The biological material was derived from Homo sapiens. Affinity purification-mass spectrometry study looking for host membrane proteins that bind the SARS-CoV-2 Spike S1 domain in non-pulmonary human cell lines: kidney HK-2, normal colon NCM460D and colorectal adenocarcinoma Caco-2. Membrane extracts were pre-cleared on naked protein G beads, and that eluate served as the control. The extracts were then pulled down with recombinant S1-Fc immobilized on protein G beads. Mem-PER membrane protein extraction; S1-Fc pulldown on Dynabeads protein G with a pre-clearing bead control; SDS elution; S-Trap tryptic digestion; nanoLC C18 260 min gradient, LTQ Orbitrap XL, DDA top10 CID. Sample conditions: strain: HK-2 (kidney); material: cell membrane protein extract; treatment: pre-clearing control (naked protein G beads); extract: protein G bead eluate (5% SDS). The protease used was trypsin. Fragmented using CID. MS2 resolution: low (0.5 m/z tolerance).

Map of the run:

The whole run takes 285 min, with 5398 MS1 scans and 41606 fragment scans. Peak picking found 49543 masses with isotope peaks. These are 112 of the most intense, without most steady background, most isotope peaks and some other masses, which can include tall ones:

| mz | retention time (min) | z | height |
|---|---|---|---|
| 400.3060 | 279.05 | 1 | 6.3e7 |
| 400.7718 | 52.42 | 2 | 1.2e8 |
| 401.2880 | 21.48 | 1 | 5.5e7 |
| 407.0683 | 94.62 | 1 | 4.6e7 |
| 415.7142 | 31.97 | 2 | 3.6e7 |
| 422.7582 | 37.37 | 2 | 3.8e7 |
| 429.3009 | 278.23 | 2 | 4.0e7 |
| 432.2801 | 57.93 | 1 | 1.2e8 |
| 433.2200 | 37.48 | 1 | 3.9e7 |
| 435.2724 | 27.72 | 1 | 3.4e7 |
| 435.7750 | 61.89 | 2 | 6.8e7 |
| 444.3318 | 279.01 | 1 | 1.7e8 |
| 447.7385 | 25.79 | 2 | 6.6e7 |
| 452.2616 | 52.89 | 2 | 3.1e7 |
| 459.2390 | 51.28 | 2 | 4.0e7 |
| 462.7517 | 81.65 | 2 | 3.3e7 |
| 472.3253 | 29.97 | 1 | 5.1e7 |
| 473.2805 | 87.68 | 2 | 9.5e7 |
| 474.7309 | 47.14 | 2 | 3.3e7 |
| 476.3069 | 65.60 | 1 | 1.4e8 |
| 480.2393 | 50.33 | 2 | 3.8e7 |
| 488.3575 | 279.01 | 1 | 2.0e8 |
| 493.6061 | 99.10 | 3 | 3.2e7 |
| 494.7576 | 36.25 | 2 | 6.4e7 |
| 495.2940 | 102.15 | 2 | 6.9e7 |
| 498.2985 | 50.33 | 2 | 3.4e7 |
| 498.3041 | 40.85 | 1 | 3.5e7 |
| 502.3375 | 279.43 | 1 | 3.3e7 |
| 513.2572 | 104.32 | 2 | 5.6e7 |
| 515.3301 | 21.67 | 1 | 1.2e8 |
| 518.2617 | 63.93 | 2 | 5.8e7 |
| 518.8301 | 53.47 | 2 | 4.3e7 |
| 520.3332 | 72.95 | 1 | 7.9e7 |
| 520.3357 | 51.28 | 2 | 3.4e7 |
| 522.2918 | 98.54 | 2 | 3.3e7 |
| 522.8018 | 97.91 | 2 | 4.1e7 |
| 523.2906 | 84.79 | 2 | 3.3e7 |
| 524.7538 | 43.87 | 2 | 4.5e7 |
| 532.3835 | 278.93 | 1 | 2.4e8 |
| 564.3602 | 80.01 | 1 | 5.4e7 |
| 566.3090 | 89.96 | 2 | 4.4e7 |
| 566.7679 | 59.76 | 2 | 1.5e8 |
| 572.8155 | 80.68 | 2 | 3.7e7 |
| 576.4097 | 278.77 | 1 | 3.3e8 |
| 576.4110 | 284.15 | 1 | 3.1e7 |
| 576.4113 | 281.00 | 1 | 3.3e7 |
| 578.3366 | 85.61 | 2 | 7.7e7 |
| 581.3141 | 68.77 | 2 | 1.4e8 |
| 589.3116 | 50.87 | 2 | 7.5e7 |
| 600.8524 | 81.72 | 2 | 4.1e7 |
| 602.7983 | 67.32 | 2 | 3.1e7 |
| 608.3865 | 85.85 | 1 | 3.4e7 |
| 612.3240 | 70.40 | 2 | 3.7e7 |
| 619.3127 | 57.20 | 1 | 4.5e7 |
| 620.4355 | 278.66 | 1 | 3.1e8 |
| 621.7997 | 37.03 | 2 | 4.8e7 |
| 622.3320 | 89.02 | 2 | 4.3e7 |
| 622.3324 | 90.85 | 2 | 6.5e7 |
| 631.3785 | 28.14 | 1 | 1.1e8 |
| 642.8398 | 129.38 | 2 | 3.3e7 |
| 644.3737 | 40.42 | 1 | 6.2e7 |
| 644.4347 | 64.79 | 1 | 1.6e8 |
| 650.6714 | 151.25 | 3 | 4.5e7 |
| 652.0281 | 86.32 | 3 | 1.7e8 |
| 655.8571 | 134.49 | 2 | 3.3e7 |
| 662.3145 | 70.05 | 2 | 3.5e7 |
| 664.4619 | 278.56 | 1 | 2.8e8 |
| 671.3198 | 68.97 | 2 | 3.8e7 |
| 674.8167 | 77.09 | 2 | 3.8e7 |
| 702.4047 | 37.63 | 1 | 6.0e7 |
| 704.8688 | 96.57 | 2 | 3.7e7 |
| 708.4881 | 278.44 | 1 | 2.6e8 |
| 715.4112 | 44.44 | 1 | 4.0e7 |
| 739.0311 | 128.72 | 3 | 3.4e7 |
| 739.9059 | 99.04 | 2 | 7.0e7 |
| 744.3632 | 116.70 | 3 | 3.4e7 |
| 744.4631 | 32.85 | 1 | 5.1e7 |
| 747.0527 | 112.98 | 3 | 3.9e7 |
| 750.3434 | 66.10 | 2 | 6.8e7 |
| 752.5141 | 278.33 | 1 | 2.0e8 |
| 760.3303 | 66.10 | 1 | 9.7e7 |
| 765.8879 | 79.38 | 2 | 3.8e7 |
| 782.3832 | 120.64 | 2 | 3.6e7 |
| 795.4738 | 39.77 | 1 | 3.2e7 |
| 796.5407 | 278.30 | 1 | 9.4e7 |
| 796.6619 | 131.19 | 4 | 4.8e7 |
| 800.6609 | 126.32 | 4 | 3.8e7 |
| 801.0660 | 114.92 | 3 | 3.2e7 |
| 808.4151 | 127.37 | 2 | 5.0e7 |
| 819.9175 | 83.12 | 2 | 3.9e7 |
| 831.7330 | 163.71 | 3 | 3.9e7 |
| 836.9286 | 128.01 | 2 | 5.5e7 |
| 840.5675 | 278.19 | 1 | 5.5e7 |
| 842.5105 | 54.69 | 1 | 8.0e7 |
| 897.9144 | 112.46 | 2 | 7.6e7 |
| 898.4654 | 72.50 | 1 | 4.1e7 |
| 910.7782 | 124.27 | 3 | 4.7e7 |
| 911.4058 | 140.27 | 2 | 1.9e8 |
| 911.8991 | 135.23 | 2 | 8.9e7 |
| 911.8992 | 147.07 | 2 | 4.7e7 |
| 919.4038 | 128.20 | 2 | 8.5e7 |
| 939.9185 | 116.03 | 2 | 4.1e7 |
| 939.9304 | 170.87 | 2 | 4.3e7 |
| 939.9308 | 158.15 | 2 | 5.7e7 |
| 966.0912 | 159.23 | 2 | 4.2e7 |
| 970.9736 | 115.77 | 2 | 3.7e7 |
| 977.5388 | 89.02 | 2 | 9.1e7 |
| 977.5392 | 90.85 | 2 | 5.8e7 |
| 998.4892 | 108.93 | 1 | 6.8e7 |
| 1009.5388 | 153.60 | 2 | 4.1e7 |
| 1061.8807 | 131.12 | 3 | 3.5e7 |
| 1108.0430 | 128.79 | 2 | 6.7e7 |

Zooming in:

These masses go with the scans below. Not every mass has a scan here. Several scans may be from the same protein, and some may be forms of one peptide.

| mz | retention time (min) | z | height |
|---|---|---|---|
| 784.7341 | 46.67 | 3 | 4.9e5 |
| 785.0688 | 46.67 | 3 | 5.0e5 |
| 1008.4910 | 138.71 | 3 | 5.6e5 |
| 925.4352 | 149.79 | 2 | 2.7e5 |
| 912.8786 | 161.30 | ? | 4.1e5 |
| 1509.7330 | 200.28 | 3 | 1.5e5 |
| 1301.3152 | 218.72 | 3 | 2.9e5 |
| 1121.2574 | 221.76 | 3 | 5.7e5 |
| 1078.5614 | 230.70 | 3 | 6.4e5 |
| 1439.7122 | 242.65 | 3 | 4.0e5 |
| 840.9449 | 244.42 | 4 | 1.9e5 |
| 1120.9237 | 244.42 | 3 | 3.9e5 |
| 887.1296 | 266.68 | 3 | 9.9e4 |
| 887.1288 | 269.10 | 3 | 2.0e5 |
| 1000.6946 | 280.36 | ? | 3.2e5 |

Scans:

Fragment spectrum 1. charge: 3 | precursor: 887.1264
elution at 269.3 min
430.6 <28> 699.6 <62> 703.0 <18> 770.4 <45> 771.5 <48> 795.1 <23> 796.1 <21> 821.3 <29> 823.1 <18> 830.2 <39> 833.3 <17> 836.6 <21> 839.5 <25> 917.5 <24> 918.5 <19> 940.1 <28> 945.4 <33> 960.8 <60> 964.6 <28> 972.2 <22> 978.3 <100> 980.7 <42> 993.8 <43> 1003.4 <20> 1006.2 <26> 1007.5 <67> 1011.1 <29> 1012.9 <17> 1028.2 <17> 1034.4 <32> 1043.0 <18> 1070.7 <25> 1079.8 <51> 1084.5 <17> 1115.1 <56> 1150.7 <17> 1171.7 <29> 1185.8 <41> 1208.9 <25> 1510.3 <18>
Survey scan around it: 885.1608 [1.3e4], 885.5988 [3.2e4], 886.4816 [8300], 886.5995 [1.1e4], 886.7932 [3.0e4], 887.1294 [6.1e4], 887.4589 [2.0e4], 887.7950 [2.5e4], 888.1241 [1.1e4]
Fragment matches: 430.6 [y4], 699.6 [y7 +VVA], 770.4 [y8 +A], 993.8 [y19 2+], 1043.0 [y20 2+ +V], 839.5 [b15 2+], 945.4 [b17 2+ +VL], 980.7 [b18 2+ +A], 964.6 [y10-H2O], 972.2 [b18-H2O 2+]
Putative IDs:
  N[+0.9840]AM[+15.9949]QIVGFMDHEAESVLAVVAAVLK	very low
  NAM[+15.9949]QIVGFMDHEAESVLAVVAAVLK picked at isotope +1	very low
  NAM[+15.9949]Q[+0.9840]IVGFMDHEAESVLAVVAAVLK	very low

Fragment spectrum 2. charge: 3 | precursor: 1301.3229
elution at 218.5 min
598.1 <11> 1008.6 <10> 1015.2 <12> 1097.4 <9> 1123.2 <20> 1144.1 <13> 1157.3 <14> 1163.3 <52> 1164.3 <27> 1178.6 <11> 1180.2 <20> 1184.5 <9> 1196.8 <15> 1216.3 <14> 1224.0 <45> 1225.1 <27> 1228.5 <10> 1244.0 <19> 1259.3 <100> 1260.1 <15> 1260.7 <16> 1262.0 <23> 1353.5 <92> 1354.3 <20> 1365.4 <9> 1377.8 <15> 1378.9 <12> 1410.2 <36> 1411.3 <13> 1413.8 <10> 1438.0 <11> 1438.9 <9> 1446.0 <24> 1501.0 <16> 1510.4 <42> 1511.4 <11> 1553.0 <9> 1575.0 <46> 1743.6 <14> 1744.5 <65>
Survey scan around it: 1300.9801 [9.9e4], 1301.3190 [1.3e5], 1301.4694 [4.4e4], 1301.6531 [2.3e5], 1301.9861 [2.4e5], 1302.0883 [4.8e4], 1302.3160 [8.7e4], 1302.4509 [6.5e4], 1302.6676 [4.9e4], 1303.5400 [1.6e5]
Fragment matches: 1123.2 [y20 2+], 1224.0 [y22 2+ +SD], 1259.3 [y23 2+ +A], 1353.5 [y25 2+ +TS], 1410.2 [y26 2+ +L], 1446.0 [y27 2+ +A], 1510.4 [y28 2+ +E], 1575.0 [y29 2+ +E], 1744.5 [y32 2+ +PEL], 1163.3 [y32 3+], 1196.8 [b11], 1178.6 [b11-H2O]
Putative IDs:
  VSLDPELEEALTSASDTELC[+57.0215]DLAAILGM[+15.9949]HN[+0.9840]LITNTK	low
  VSLDPELEEALTSASDTELC[+57.0215]DLAAILGM[+15.9949]HNLITN[+0.9840]TK	very low

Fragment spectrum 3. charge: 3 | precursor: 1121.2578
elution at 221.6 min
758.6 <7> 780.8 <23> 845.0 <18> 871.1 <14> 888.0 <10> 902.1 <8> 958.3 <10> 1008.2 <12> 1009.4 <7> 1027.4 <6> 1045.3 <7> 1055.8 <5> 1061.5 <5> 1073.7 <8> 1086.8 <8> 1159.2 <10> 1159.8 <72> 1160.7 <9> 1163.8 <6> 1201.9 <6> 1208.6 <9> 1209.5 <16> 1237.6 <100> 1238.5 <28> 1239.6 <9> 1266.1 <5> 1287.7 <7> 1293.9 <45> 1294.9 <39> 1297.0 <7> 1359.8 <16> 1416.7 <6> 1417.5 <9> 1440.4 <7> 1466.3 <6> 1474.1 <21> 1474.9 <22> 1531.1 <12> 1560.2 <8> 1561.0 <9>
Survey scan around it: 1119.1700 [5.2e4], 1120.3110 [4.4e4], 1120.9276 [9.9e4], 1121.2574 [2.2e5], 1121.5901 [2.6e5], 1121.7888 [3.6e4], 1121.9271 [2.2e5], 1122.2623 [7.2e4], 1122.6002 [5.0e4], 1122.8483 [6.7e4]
Fragment matches: 1561.0 [y13], 1008.2 [y17 2+], 1159.8 [y20 2+ +GDM], 1209.5 [y21 2+ +V], 1237.6 [y22 2+ +G], 1293.9 [y23 2+ +I], 1359.8 [y24 2+ +M], 1416.7 [y25 2+ +N], 1474.1 [y26 2+ +D], 1531.1 [y27 2+ +L], 780.8 [b15 2+], 758.6 [b7-NH3]
Putative IDs:
  TSLLDNMIGVGDMVLLEPLNEETFINN[+0.9840]LKK	very low
  TSLLDNMIGVGDMVLLEPLNEETFIN[+0.9840]NLKK	very low
  TSLLDNMIGVGDMVLLEPLN[+0.9840]EETFINNLKK	very low

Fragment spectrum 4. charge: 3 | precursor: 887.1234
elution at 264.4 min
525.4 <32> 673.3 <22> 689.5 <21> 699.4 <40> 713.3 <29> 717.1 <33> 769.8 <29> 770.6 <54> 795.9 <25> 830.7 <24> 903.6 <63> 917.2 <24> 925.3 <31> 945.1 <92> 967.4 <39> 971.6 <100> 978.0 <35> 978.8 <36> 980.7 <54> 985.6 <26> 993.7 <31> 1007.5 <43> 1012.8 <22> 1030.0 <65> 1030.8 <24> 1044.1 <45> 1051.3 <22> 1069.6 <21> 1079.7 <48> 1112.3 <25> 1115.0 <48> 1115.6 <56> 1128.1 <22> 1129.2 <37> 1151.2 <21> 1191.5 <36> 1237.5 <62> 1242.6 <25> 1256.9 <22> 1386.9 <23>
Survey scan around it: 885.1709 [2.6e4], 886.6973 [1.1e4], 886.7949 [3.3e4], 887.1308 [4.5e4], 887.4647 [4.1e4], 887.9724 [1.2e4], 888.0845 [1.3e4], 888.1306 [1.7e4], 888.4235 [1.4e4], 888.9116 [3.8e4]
Fragment matches: 699.4 [y7], 770.6 [y8 +A], 1069.6 [y11 +SVL], 993.7 [y19 2+], 1237.5 [y23 2+], 673.3 [b6], 945.1 [b17 2+], 980.7 [b18 2+ +A], 1030.0 [b19 2+ +V], 1079.7 [b20 2+ +V], 1115.0 [b21 2+ +A], 1256.9 [b24 2+ +AVL], 713.3 [b7-NH3], 1242.6 [b11-H2O], 971.6 [b18-H2O 2+]
Putative IDs:
  NAM[+15.9949]QIVGFMDHEAESVLAVVAAVLK picked at isotope +1	medium
  NAM[+15.9949]Q[+0.9840]IVGFMDHEAESVLAVVAAVLK	very low

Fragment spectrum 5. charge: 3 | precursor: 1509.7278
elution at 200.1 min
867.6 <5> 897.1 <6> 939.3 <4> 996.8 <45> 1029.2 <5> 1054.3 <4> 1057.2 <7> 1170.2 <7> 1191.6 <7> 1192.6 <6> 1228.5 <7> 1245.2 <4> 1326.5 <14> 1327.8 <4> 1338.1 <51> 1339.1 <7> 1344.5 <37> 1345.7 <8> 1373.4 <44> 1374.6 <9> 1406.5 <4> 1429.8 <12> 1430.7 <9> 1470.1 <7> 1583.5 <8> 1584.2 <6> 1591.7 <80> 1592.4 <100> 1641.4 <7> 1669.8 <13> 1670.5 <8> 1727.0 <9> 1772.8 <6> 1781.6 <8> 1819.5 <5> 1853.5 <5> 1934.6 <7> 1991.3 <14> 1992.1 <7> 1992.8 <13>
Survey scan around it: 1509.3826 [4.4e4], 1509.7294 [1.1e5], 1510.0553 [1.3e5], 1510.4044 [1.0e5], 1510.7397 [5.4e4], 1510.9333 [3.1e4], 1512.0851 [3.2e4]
Fragment matches: 1992.1 [y17], 996.8 [y17 2+], 1338.1 [y23 2+], 1429.8 [y25 2+ +IA], 1029.2 [y27 3+ +QV], 1591.7 [y28 2+ +P], 1641.4 [y29 2+ +V], 1669.8 [y30 2+ +G], 1819.5 [y32 2+ +WL], 1934.6 [y34 2+ +DD], 1344.5 [b12], 1470.1 [y26-H2O 2+], 1057.2 [b9-H2O], 1228.5 [b11-NH3], 1326.5 [b12-H2O], 1373.4 [y24 2+ or b25 2+], 1345.7 [b12 M+1]
Putative IDs:
  EAMQQADDWLGVPQVIAPEEIVDPNVDEHSVMTYLSQFPK picked at isotope +1	medium
  EAMQQADDWLGVPQVIAPEEIVDPN[+0.9840]VDEHSVMTYLSQFPK	very low

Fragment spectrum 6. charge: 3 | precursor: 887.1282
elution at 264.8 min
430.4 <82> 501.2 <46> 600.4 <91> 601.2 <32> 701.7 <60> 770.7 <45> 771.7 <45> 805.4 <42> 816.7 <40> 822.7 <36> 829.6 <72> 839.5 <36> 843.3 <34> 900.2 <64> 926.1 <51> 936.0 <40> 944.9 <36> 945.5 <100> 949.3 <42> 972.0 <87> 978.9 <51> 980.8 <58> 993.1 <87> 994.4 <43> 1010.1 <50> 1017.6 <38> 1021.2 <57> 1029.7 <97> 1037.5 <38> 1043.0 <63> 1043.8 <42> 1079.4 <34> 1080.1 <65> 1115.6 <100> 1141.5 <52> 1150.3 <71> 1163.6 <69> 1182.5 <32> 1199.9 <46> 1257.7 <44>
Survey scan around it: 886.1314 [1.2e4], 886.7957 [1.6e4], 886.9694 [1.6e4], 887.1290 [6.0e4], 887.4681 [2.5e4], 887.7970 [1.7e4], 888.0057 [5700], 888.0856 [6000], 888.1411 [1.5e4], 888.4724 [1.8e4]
Fragment matches: 430.4 [y4], 501.2 [y5 +A], 600.4 [y6 +V], 770.7 [y8 +AV], 1043.0 [y20 2+], 1163.6 [y22 2+ +QI], 944.9 [b17 2+], 980.8 [b18 2+ +A], 601.2 [y6 M+1]
Putative IDs:
  NAM[+15.9949]QIVGFMDHEAESVLAVVAAVLK picked at isotope +1	medium
  N[+0.9840]AM[+15.9949]QIVGFMDHEAESVLAVVAAVLK	very low

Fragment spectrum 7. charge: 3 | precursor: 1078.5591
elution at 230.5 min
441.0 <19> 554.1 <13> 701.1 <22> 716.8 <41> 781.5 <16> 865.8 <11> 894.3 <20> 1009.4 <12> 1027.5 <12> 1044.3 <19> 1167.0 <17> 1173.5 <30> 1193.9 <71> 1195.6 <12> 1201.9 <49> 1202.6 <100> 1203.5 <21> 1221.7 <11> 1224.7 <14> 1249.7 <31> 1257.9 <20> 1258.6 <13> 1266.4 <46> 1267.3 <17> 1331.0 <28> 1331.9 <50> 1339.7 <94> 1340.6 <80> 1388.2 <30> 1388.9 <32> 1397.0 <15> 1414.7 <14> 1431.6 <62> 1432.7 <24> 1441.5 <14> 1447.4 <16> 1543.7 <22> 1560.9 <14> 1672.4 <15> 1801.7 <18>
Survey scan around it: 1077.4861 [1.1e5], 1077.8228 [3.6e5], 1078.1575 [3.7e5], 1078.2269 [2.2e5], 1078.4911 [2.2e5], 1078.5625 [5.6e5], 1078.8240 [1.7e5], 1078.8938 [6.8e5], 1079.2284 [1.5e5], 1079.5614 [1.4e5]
Fragment matches: 554.1 [y9 2+], 1221.7 [y10 +N], 1431.6 [y12 +PL], 716.8 [y12 2+], 1560.9 [y13 +E], 894.3 [y15 2+ +LL], 1009.4 [y17 2+ +MV], 1173.5 [y21 2+], 1044.3 [b10], 1801.7 [b17], 1414.7 [y12-NH3], 1027.5 [b10-NH3], 1543.7 [b28 2+ or y13-NH3], 1432.7 [y12 M+1]
Putative IDs:
  TSLLDNMIGVGDMVLLEPLNEETFINNLK picked at isotope +1	medium
  TSLLDNMIGVGDMVLLEPLN[+0.9840]EETFINNLK	very low

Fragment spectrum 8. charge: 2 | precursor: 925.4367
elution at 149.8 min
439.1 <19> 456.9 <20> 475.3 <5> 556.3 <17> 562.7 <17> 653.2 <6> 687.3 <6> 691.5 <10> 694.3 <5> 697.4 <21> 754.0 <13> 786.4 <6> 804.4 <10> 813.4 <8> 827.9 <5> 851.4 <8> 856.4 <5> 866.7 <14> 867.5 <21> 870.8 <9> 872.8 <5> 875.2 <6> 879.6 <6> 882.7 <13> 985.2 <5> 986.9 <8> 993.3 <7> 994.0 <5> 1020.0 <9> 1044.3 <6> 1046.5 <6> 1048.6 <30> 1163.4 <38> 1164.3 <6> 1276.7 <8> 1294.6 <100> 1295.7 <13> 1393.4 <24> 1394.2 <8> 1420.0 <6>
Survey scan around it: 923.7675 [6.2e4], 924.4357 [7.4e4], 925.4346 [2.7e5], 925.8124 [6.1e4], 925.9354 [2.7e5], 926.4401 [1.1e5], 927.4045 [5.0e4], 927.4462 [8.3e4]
Fragment matches: 475.3 [y4], 691.5 [y6 +ES], 804.4 [y7 +I], 1048.6 [y9 +DE], 1163.4 [y10 +D], 1294.6 [y11 +M], 1393.4 [y12 +V], 697.4 [y12 2+], 754.0 [y13 2+ +L], 556.3 [b5], 687.3 [b6 +M], 1046.5 [b9 +DDE], 786.4 [y7-H2O], 1276.7 [y11-H2O], 439.1 [b4-H2O], 1164.3 [y10 M+1], 1295.7 [y11 M+1]
Putative IDs:
  C[+39.9949]LSLVMDDEIESEAKK	medium

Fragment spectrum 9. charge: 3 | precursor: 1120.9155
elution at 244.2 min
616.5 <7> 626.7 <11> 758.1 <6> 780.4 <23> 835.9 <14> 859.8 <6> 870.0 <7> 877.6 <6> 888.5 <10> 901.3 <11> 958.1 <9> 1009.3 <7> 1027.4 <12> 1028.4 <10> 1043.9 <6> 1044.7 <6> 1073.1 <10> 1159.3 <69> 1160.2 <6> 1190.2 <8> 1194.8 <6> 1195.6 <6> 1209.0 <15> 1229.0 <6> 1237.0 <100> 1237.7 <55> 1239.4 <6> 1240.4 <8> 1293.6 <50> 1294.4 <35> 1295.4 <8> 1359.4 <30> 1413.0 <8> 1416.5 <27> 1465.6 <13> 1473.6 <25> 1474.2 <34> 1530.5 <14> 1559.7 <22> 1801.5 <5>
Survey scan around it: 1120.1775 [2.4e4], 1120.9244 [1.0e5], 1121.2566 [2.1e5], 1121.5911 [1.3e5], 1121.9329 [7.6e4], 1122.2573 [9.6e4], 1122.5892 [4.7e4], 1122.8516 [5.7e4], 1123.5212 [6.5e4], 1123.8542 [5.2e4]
Fragment matches: 616.5 [y5], 958.1 [y16 2+], 1073.1 [y18 2+ +MV], 1159.3 [y20 2+ +GD], 1209.0 [y21 2+ +V], 1237.0 [y22 2+ +G], 1293.6 [y23 2+ +I], 1359.4 [y24 2+ +M], 1416.5 [y25 2+ +N], 1474.2 [y26 2+ +D], 1530.5 [y27 2+ +L], 888.5 [b8], 758.1 [b7-NH3], 1027.4 [b10-NH3], 780.4 [b15 2+ or y13 2+], 901.3 [b17 2+ or y15 2+], 1559.7 [y13 or b15], 1028.4 [b10-NH3 M+1]
Putative IDs:
  TSLLDNMIGVGDMVLLEPLNEETFINNLKK	fairly high

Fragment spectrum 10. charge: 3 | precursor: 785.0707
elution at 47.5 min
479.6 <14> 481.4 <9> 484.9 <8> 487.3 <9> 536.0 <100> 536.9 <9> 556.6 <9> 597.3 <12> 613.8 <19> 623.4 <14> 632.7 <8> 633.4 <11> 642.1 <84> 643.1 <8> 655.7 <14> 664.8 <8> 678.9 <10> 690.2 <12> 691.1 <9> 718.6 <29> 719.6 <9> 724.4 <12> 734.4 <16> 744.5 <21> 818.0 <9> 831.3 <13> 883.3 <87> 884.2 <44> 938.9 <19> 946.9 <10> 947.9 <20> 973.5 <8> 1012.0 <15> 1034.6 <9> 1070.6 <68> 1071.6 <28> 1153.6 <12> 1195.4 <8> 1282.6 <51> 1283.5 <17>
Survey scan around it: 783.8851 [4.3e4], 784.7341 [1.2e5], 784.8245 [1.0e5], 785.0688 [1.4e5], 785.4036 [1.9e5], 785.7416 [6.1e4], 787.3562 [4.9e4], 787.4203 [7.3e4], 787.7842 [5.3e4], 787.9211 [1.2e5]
Fragment matches: 718.6 [y8], 973.5 [y11 +PAS], 1070.6 [y12 +P], 536.0 [y12 2+], 664.8 [y14 2+ +QE], 487.3 [b5], 744.5 [b7 +EQ], 1153.6 [b11], 1282.6 [b12 +E], 642.1 [b12 2+], 818.0 [b16 2+], 719.6 [y8 M+1], 1071.6 [y12 M+1], 1283.5 [b12 M+1]
Putative IDs:
  RATASEQPLAQEPPASGGSPATTK picked at isotope +1	very low

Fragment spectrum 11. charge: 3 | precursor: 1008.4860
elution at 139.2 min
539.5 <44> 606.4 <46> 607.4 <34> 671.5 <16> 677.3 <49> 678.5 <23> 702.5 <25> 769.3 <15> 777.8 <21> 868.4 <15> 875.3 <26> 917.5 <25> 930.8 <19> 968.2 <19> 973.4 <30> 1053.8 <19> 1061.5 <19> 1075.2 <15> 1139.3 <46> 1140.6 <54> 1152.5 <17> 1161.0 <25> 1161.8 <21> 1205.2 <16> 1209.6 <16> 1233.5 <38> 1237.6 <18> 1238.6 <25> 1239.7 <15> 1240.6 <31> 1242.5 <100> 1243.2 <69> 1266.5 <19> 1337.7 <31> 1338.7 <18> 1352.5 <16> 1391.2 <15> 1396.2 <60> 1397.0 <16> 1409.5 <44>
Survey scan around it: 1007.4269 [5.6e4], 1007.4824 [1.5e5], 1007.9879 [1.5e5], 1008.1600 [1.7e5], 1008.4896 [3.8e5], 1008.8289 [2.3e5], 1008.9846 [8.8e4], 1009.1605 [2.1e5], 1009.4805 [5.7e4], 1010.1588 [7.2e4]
Fragment matches: 539.5 [y5], 702.5 [y6 +Y], 917.5 [y8 +SQ], 1075.2 [y19 2+], 1140.6 [y20 2+ +M], 1205.2 [y21 2+ +E], 973.4 [b10], 677.3 [b14 2+], 1053.8 [b20 2+], 1161.0 [b22 2+ +SQ], 1242.5 [b23 2+ +Y], 1396.2 [b26 2+ +PPL], 968.2 [y17-H2O 2+], 1237.6 [b13-H2O], 1238.6 [b13-NH3], 1239.7 [b13-NH3 M+1]
Putative IDs:
  SGDAAIVEMVPGKPMC[+57.0215]VESFSQYPPLGR picked at isotope +1	very low

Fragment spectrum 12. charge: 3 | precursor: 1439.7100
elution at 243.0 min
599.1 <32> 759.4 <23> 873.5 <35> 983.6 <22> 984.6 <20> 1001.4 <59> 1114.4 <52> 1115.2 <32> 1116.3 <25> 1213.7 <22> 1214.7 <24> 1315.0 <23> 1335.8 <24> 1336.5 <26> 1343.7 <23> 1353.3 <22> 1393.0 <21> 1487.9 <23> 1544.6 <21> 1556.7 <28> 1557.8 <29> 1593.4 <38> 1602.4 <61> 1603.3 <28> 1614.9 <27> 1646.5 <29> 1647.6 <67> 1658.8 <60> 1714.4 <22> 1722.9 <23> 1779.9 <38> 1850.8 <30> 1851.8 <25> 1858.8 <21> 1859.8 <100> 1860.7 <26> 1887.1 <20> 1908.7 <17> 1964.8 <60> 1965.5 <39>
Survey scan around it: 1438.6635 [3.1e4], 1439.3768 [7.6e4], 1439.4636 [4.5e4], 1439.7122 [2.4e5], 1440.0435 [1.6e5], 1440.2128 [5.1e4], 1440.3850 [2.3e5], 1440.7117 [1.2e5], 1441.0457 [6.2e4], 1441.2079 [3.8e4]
Fragment matches: 599.1 [y5], 759.4 [y6 +C[+57.0215]], 873.5 [y7 +N], 1001.4 [y8 +Q], 1114.4 [y9 +I], 1213.7 [y10 +V], 1556.7 [y13 +VDE], 1336.5 [y23 2+], 1393.0 [y24 2+ +N], 1614.9 [y28 2+], 1887.1 [y32 2+], 1646.5 [b14], 1858.8 [b16 +PD], 1487.9 [b26 2+], 1602.4 [b28 2+ +EV], 1658.8 [b29 2+ +I], 1722.9 [b30 2+ +Q], 1779.9 [b31 2+ +N], 1859.8 [b32 2+ +C[+57.0215]], 1908.7 [b33 2+ +P], 1964.8 [b34 2+ +I], 1214.7 [b21-H2O 2+], 1593.4 [b28-H2O 2+], 1850.8 [b32-H2O 2+], 1115.2 [y9 M+1], 1557.8 [y13 M+1]
Putative IDs:
  FLGPEIFFHPEFANPDFTQ[+0.9840]PISEVVDEVIQNC[+57.0215]PIDVR	low
  FLGPEIFFHPEFAN[+0.9840]PDFTQPISEVVDEVIQNC[+57.0215]PIDVR	very low

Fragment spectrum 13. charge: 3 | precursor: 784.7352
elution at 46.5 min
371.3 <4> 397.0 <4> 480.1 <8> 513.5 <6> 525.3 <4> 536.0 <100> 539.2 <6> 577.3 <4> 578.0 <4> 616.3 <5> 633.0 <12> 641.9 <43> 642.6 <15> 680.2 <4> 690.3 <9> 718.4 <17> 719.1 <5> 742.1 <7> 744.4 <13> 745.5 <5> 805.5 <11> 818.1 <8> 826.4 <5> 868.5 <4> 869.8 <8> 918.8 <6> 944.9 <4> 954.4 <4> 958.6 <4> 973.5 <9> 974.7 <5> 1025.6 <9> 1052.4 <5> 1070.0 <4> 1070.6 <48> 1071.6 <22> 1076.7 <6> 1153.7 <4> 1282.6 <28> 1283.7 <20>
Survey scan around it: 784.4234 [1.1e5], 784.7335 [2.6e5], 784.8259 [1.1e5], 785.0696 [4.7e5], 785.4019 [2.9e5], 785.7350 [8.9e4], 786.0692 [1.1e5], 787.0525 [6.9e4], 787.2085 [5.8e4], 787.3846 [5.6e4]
Fragment matches: 718.4 [y8], 805.5 [y9 +S], 973.5 [y11 +PA], 1070.6 [y12 +P], 536.0 [y12 2+], 616.3 [b6], 744.4 [b7 +Q], 954.4 [b9 +PL], 1025.6 [b10 +A], 513.5 [b10 2+], 1153.7 [b11 +Q], 577.3 [b11 2+], 1282.6 [b12 +E], 641.9 [b12 2+], 690.3 [b13 2+ +P], 818.1 [b16 2+ +PAS], 633.0 [b12-H2O 2+], 745.5 [b7 M+1], 974.7 [y11 M+1], 1071.6 [y12 M+1], 1283.7 [b12 M+1]
Putative IDs:
  RATASEQPLAQEPPASGGSPATTK	fairly high

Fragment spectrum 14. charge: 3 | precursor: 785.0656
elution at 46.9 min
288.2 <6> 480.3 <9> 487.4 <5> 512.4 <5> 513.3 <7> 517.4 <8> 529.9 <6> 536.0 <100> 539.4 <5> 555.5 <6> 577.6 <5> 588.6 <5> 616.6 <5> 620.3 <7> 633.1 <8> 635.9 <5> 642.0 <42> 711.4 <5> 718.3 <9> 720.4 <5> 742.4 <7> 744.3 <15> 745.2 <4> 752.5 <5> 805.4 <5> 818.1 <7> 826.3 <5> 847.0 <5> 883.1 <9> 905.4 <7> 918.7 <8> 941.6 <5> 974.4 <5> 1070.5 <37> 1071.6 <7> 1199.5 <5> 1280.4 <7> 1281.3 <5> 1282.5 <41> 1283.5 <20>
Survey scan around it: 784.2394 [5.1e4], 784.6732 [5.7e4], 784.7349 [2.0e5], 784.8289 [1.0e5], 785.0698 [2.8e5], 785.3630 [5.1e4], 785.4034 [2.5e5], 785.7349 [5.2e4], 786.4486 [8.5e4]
Fragment matches: 517.4 [y5], 718.3 [y8 +GGS], 805.4 [y9 +S], 1070.5 [y12 +PPA], 536.0 [y12 2+], 1199.5 [y13 +E], 744.3 [b7], 513.3 [b10 2+ +PLA], 1282.5 [b12 +QE], 642.0 [b12 2+], 818.1 [b16 2+], 918.7 [b19 2+ +GGS], 633.1 [b12-H2O 2+ or b12-NH3 2+], 745.2 [b7 M+1], 1071.6 [y12 M+1], 1283.5 [b12 M+1]
Putative IDs:
  RATASEQPLAQEPPASGGSPATTK picked at isotope +1	medium
  RATASEQPLAQ[+0.9840]EPPASGGSPATTK	very low

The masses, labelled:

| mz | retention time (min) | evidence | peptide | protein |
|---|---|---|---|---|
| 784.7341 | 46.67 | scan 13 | RATASEQPLAQEPPASGGSPATTK | LAD1 |
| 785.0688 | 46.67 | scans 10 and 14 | RATASEQPLAQEPPASGGSPATTK picked at isotope +1 (uncertain) | LAD1 |
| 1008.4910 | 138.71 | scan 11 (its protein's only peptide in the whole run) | SGDAAIVEMVPGKPMC[+57.0215]VESFSQYPPLGR picked at isotope +1 (only a guess) | EEF1A2, if the peptide is right (rests on one peptide) |
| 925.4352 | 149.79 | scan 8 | C[+39.9949]LSLVMDDEIESEAKK (uncertain) | NEXN, if the peptide is right |
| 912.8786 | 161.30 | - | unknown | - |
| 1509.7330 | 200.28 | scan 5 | EAMQQADDWLGVPQVIAPEEIVDPNVDEHSVMTYLSQFPK picked at isotope +1 (modification uncertain) | FLNC |
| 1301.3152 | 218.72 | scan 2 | VSLDPELEEALTSASDTELC[+57.0215]DLAAILGM[+15.9949]HN[+0.9840]LITNTK (only a guess) | TMOD3, if the peptide is right |
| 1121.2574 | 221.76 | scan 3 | TSLLDNMIGVGDMVLLEPLNEETFINN[+0.9840]LKK (site uncertain) | MYO1B |
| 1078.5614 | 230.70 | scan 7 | TSLLDNMIGVGDMVLLEPLNEETFINNLK picked at isotope +1 (uncertain) | MYO1B, if the peptide is right |
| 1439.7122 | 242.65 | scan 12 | FLGPEIFFHPEFANPDFTQ[+0.9840]PISEVVDEVIQNC[+57.0215]PIDVR (only a guess) | ACTR3, if the peptide is right |
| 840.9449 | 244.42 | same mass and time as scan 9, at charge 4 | TSLLDNMIGVGDMVLLEPLNEETFINNLKK | MYO1B |
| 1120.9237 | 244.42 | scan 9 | TSLLDNMIGVGDMVLLEPLNEETFINNLKK | MYO1B |
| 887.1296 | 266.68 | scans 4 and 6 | NAM[+15.9949]QIVGFMDHEAESVLAVVAAVLK picked at isotope +1 (uncertain) | MYO1B |
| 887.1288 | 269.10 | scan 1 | N[+0.9840]AM[+15.9949]QIVGFMDHEAESVLAVVAAVLK (modification uncertain) | MYO1B |
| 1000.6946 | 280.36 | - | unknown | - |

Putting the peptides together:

- Scans 1, 3, 6 and 9: 2 peptides of Unconventional myosin-Ib (MYO1B, O43795). These scans cover residues 8-37 and 256-280 of its 1136 residues. Scans 4 and 7 may belong here too.